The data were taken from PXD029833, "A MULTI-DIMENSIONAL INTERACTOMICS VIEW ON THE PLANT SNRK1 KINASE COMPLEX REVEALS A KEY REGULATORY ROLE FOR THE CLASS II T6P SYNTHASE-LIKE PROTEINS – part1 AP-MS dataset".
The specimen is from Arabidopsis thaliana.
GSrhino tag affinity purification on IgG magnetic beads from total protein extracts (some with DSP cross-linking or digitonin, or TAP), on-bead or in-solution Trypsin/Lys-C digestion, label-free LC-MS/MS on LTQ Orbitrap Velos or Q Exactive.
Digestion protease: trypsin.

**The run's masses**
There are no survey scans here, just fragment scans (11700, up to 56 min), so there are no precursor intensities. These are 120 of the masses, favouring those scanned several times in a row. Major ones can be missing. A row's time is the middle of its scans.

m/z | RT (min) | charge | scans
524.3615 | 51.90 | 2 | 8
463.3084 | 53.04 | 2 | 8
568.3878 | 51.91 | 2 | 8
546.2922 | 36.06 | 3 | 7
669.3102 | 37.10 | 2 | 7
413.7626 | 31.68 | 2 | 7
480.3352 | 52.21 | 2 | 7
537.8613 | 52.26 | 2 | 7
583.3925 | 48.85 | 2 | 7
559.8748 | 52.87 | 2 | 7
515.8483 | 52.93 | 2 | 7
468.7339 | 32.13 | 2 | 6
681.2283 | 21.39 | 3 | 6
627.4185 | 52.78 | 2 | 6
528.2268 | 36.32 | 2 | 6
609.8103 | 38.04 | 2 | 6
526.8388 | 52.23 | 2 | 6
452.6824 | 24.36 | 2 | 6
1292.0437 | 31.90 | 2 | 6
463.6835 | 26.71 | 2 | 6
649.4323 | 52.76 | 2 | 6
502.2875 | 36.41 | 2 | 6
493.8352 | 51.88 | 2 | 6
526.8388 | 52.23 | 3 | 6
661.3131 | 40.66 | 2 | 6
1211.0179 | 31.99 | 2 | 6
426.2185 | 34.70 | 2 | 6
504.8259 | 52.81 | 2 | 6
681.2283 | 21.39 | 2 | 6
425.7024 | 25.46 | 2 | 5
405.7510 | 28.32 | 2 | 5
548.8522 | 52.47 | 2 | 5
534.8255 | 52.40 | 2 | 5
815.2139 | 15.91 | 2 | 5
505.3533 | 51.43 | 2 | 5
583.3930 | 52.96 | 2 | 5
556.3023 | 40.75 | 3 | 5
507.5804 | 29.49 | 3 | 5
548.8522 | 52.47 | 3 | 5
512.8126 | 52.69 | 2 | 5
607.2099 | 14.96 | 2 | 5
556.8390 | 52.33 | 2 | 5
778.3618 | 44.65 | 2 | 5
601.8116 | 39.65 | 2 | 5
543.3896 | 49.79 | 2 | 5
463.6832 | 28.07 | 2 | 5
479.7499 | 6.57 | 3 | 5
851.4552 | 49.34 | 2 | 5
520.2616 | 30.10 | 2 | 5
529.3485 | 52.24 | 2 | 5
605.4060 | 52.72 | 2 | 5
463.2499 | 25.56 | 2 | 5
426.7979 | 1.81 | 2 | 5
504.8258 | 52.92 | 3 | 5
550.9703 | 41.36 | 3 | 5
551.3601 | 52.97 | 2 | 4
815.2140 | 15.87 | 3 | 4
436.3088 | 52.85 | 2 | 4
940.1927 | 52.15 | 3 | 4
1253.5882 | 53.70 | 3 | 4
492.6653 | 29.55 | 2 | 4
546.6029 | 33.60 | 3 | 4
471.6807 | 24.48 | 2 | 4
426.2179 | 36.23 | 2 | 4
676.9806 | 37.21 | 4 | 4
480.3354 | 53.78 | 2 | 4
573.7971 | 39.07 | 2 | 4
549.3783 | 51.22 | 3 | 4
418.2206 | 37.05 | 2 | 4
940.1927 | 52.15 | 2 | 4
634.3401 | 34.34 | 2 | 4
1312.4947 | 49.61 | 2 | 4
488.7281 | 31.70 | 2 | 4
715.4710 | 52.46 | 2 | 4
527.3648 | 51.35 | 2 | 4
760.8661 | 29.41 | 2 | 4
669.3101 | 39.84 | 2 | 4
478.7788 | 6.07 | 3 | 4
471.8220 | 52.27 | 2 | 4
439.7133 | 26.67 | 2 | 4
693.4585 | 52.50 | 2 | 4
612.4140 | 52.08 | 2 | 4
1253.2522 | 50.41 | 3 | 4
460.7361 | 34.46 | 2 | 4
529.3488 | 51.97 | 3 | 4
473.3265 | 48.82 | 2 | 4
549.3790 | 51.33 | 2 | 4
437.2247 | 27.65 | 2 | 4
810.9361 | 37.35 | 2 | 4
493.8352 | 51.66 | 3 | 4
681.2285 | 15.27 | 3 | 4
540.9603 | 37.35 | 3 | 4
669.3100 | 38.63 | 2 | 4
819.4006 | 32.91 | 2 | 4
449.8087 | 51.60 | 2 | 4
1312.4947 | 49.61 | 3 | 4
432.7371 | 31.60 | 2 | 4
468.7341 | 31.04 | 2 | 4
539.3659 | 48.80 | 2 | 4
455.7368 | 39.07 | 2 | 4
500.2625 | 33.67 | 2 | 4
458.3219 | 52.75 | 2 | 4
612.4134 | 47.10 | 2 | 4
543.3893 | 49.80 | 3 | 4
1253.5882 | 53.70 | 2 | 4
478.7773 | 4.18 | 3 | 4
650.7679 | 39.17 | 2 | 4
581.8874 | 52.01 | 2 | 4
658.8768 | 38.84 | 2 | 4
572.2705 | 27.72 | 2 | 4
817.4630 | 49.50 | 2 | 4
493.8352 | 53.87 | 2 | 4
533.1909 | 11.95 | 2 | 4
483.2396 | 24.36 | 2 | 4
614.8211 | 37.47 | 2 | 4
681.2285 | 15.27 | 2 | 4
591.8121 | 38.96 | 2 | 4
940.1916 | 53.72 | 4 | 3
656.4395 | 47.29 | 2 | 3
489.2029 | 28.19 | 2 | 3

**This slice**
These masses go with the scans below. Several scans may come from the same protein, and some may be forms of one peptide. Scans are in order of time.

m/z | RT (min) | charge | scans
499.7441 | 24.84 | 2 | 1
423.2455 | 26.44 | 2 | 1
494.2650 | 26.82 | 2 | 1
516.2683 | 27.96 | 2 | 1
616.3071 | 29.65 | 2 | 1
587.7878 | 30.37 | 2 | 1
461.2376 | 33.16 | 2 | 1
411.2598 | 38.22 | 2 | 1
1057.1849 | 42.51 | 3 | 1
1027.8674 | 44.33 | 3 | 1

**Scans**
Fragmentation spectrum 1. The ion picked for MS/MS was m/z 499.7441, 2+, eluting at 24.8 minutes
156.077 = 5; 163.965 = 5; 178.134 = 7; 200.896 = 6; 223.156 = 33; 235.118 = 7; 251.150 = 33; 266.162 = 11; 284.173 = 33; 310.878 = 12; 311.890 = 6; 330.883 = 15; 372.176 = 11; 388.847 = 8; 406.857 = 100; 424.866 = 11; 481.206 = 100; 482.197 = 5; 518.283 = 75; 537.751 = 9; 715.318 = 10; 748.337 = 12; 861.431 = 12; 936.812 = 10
Labelled peaks:
mz,ion
223.156,a(2)
235.118,PH internal
251.150,b(2)
266.162,y(2)-H2O
284.173,y(2)
481.206,b(4)
518.283,y(4)
715.318,b(6)
748.337,y(6)
861.431,y(7)
Top hit: HLDDPHHK
Confidence in the match: very high, 99%
Protein: CLIP-associated protein (CLASP, Q8RWY6)

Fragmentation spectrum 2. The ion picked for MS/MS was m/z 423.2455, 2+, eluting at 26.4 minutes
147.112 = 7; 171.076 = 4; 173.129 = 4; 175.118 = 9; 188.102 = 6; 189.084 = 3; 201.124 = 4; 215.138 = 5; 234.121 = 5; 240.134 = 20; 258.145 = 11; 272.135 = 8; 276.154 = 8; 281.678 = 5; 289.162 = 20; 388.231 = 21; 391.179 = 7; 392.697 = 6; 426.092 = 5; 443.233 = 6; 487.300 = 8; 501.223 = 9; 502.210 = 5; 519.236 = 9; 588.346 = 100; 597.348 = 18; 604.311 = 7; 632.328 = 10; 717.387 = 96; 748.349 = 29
Labelled peaks:
mz,ion
173.129,TV-CO internal
175.118,y(1)
201.124,TV internal
240.134,b(2)-H2O
258.145,b(2)
272.135,y(3)-NH3
289.162,y(3)
388.231,y(4)
487.300,y(5)
588.346,y(6)
717.387,y(7)
Top hit: KETVVGGR
Confidence in the match: very high, 99%
Protein: Pentatricopeptide repeat-containing protein At4g02820, mitochondrial (At4g02820, Q9SY07)

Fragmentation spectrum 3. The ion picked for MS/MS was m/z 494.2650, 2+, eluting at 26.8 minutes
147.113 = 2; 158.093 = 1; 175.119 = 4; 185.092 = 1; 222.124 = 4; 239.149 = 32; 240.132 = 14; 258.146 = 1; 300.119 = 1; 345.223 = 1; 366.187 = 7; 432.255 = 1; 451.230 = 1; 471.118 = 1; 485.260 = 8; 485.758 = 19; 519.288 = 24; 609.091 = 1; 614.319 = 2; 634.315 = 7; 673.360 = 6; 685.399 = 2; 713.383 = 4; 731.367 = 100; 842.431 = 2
Labelled peaks:
mz,ion
158.093,y(1)-NH3
175.119,y(1)
239.149,b(2)-H2O
240.132,b(2)-NH3
258.146,SLG internal
300.119,PDS internal
345.223,y(3)
366.187,y(7)^2+
432.255,y(4)
451.230,b(4)-H2O
485.260,precursor-H2O^2+
519.288,y(5)
634.315,y(6)
731.367,y(7)
842.431,y(8)-NH3
Top hit: QKPDSSLGR
Confidence in the match: very high, 99%
Protein: GYF domain-containing protein (C24_LOCUS2709, A0A5S9W2N9)

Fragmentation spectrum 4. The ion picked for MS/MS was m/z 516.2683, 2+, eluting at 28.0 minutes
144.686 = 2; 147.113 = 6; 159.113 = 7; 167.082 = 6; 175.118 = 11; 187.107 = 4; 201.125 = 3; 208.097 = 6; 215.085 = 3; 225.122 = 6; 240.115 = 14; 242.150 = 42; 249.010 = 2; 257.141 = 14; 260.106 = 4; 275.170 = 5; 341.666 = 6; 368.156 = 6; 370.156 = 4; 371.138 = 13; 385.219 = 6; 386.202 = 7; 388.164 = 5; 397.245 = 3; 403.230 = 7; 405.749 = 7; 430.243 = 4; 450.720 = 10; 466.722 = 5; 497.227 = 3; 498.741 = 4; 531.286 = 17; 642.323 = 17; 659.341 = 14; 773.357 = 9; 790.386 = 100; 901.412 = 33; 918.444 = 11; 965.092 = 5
Labelled peaks:
mz,ion
147.113,y(1)
225.122,b(2)-NH3
242.150,b(2)
260.106,QM internal
275.170,y(2)
385.219,y(3)-H2O
386.202,y(3)-NH3
388.164,QMQ internal
403.230,y(3)
531.286,y(4)
642.323,y(5)-NH3
659.341,y(5)
773.357,y(6)-NH3
790.386,y(6)
901.412,y(7)-NH3
918.444,y(7)
Top hit: IQMQQQQK
Confidence in the match: very high, 99%
Protein: GYF domain-containing protein (C24_LOCUS2709, A0A5S9W2N9)

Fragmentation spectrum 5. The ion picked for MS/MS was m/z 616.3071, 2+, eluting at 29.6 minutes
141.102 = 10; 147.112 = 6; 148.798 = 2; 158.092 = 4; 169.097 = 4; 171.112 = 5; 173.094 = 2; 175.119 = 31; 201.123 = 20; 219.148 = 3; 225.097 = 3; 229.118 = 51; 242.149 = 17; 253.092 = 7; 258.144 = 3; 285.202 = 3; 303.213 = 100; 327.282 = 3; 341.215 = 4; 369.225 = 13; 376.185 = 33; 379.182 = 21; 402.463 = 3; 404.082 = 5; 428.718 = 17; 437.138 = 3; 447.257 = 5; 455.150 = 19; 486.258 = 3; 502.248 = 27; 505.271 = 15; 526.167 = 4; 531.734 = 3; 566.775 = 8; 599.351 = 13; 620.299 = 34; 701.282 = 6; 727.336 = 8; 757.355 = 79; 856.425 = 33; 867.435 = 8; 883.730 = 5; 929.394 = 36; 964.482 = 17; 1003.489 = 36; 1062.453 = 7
Labelled peaks:
mz,ion
158.092,y(1)-NH3
175.119,y(1)
201.123,a(2)
225.097,HD-CO internal
229.118,b(2)
253.092,HD internal
285.202,y(2)-H2O
303.213,y(2)
376.185,b(3)
379.182,y(6)^2+
428.718,y(7)^2+
455.150,HDSD internal
502.248,y(8)^2+
505.271,y(4)
566.775,y(9)^2+
620.299,y(5)
727.336,b(6)
757.355,y(6)
856.425,y(7)
929.394,b(8)
1003.489,y(8)
Top hit: VEFVHDSDKR
Confidence in the match: very high, 99%
Protein: DEAD-box ATP-dependent RNA helicase 52 (RH52, Q9M2F9)

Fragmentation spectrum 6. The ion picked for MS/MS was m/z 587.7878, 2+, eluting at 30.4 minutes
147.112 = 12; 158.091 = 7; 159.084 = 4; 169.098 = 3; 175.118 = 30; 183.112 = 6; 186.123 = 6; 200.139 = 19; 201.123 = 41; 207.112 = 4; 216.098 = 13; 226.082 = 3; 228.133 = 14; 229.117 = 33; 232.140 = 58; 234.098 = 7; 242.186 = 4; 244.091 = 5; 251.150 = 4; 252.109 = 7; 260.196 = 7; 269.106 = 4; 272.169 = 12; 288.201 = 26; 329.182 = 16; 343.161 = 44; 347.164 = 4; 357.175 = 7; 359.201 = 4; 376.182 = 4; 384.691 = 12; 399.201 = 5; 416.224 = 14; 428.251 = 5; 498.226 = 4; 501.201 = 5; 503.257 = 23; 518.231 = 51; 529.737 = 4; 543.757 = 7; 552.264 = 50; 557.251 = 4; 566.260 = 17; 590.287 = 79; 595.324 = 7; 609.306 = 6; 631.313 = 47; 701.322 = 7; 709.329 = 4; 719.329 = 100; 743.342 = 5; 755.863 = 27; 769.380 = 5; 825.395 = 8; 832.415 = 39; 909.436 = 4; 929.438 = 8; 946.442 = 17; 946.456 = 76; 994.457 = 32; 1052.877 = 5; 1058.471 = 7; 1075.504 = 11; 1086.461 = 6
Labelled peaks:
mz,ion
158.091,y(1)-NH3
175.118,y(1)
200.139,NL-CO internal
201.123,a(2)
216.098,EN-CO internal
226.082,EN-H2O internal
228.133,NL internal
229.117,b(2)
244.091,EN internal
343.161,b(3)
357.175,ENL internal
359.201,y(3)
399.201,y(4)-NH3
416.224,y(4)
503.257,y(5)
529.737,y(10)-NH3^2+
590.287,y(6)
701.322,y(7)-H2O
719.329,y(7)
832.415,y(8)
929.438,y(9)-NH3
946.456,y(9)
1058.471,y(10)-NH3
1075.504,y(10)
Top hit: VENLESSGPSR
Confidence in the match: very high, 99%
Protein: Uncharacterized protein (AN1_LOCUS10104, A0A654EZE2)

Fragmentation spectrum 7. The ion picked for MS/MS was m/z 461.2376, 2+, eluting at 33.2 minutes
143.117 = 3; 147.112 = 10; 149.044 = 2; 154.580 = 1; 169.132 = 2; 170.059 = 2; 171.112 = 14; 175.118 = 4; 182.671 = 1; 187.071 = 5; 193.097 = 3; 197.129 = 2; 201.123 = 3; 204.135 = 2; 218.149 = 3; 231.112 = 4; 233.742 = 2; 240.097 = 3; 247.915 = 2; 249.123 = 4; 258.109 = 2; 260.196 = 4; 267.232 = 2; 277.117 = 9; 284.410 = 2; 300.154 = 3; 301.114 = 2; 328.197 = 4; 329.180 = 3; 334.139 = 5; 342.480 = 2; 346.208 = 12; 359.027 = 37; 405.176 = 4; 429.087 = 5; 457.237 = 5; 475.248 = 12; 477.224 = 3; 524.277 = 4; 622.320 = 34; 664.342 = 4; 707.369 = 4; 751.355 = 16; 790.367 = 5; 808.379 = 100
Labelled peaks:
mz,ion
143.117,a(2)
147.112,y(1)
171.112,b(2)
187.071,GE internal
201.123,y(2)-NH3
218.149,y(2)
240.097,EQ-H2O internal
249.123,EF-CO internal
258.109,EQ internal
277.117,EF internal
300.154,b(3)
328.197,y(3)-H2O
329.180,y(3)-NH3
334.139,GEF internal
346.208,y(3)
405.176,FEQ internal
457.237,y(4)-H2O
475.248,y(4)
622.320,y(5)
751.355,y(6)
790.367,y(7)-H2O
808.379,y(7)
Top hit: LGEFEQAK
Confidence in the match: very high, 99%
Protein: Pentatricopeptide repeat-containing protein At4g02820, mitochondrial (At4g02820, Q9SY07)

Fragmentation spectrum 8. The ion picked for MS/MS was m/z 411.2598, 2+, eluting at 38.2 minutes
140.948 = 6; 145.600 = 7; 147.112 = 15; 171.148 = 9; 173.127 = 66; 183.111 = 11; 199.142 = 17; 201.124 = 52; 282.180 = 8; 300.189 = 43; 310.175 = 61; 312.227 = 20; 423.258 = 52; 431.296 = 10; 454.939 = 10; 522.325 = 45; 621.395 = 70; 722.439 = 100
Labelled peaks:
mz,ion
147.112,y(1)
282.180,b(3)-H2O
300.189,b(3)
310.175,y(2)
522.325,y(4)
722.439,y(6)
Top hit: VSILVYK
Confidence in the match: high, 90%
Protein: hypothetical protein (AT9943_LOCUS17823, A0A7G2F440)

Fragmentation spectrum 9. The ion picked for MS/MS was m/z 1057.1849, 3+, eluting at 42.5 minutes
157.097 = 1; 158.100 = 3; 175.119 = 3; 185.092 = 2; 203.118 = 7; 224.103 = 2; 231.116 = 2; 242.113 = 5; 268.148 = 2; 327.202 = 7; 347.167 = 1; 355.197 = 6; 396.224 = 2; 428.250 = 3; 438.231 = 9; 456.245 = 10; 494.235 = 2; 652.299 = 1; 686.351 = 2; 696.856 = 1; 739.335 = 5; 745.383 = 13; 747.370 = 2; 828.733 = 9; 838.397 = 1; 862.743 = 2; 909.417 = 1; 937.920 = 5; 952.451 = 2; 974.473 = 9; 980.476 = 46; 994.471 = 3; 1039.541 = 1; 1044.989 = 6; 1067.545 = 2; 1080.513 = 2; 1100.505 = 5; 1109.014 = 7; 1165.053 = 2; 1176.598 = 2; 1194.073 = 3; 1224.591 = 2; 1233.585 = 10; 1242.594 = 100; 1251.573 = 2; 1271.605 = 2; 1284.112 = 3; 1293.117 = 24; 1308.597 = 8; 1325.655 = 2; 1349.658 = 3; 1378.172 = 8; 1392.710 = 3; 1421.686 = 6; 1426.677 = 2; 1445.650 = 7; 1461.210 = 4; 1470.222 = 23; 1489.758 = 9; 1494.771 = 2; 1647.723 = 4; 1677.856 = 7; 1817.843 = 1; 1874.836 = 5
Labelled peaks:
mz,ion
157.097,PS-CO internal
175.119,y(1)
185.092,PS internal
203.118,a(2)
224.103,PSG-H2O internal
231.116,b(2)
242.113,PSG internal
347.167,y(3)
355.197,PSGL internal
396.224,PGIQ internal
456.245,PSGLT internal
494.235,y(4)
652.299,y(6)
686.351,b(7)
739.335,y(7)
838.397,y(8)
909.417,y(18)^2+
937.920,y(19)^2+
952.451,y(9)
980.476,y(30)^3+
994.471,y(20)^2+
1044.989,y(21)^2+
1080.513,y(10)
1100.505,y(22)-NH3^2+
1109.014,y(22)^2+
1194.073,y(24)^2+
1242.594,y(25)^2+
1251.573,y(12)
1284.112,y(26)-H2O^2+
1293.117,y(26)^2+
1308.597,y(13)
1349.658,y(27)^2+
1378.172,y(28)^2+
1392.710,b(15)-NH3
1421.686,y(29)^2+
1445.650,y(14)
1461.210,y(30)-H2O^2+
1470.222,y(30)^2+
1647.723,y(16)
1874.836,y(19)
Top hit: MVPSGLTPGIQTLGGLSDHGGNQNVSSAFGDR
Confidence in the match: very high, 99%
Protein: GYF domain-containing protein (C24_LOCUS2709, A0A5S9W2N9)

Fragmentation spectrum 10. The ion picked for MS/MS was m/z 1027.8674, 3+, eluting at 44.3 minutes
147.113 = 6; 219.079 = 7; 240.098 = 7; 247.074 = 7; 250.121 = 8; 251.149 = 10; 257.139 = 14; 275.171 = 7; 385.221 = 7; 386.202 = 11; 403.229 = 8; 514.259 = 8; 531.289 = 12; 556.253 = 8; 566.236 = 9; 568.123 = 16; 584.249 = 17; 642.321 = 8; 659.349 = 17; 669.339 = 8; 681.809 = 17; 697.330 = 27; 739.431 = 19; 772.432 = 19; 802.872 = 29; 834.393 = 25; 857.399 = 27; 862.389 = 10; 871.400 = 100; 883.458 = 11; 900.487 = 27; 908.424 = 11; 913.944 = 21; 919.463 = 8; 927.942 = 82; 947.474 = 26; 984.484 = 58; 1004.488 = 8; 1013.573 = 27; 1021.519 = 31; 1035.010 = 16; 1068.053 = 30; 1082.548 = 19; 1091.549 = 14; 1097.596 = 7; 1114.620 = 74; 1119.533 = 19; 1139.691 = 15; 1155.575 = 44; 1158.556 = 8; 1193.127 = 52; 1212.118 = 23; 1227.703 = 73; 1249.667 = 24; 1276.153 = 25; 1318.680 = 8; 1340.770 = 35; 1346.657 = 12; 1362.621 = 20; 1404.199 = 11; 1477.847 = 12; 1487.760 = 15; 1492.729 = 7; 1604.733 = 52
Labelled peaks:
mz,ion
147.113,y(1)
219.079,a(2)
247.074,b(2)
251.149,HL internal
275.171,y(2)
385.221,y(3)-H2O
386.202,y(3)-NH3
403.229,y(3)
514.259,y(4)-NH3
531.289,y(4)
556.253,a(5)
566.236,b(5)-H2O
584.249,b(5)
642.321,y(5)-NH3
659.349,y(5)
669.339,a(6)
681.809,b(12)^2+
697.330,b(6)
739.431,y(12)^2+
772.432,y(6)
802.872,b(14)^2+
834.393,b(7)
862.389,b(15)-H2O^2+
871.400,b(15)^2+
883.458,y(7)-NH3
900.487,y(7)
927.942,b(16)^2+
947.474,b(8)
984.484,b(17)^2+
1004.488,b(9)
1013.573,y(8)
1035.010,b(18)^2+
1068.053,y(18)^2+
1082.548,b(19)-H2O^2+
1091.549,b(19)^2+
1097.596,y(9)-NH3
1114.620,y(9)
1119.533,b(10)
1155.575,b(20)^2+
1193.127,y(20)^2+
1212.118,b(21)^2+
1227.703,y(10)
1249.667,y(21)^2+
1276.153,b(22)^2+
1362.621,b(12)
1404.199,b(24)^2+
1477.847,y(12)
1604.733,b(14)
Top hit: DMLSHLHIGDQDLEHLITLQLQQQQK
Confidence in the match: very high, 99%
Protein: GYF domain-containing protein (C24_LOCUS2709, A0A5S9W2N9)

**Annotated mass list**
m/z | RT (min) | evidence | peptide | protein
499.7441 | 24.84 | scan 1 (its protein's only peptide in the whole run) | HLDDPHHK | CLASP (rests on one peptide)
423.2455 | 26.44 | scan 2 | KETVVGGR | At4g02820
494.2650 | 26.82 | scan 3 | QKPDSSLGR | GYF domain-containing protein (A0A5S9W2N9)
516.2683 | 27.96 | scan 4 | IQMQQQQK | GYF domain-containing protein (A0A5S9W2N9)
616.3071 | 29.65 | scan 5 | VEFVHDSDKR | RH52
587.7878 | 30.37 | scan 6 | VENLESSGPSR | Uncharacterized protein (A0A654EZE2)
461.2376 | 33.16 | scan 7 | LGEFEQAK | At4g02820
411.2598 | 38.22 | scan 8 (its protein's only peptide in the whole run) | VSILVYK | hypothetical protein (A0A7G2F440) (rests on one peptide)
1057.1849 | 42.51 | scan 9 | MVPSGLTPGIQTLGGLSDHGGNQNVSSAFGDR | GYF domain-containing protein (A0A5S9W2N9)
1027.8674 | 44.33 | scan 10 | DMLSHLHIGDQDLEHLITLQLQQQQK | GYF domain-containing protein (A0A5S9W2N9)

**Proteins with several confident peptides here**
- Scans 2 and 7: 2 peptides of Pentatricopeptide repeat-containing protein At4g02820, mitochondrial (At4g02820, Q9SY07). These scans cover residues 53-60 and 349-356 of its 532 residues.
- Scans 3, 4, 9 and 10: 4 peptides of GYF domain-containing protein (C24_LOCUS2709, A0A5S9W2N9). These scans cover residues 285-293, 768-801 and 1201-1232 of its 1492 residues.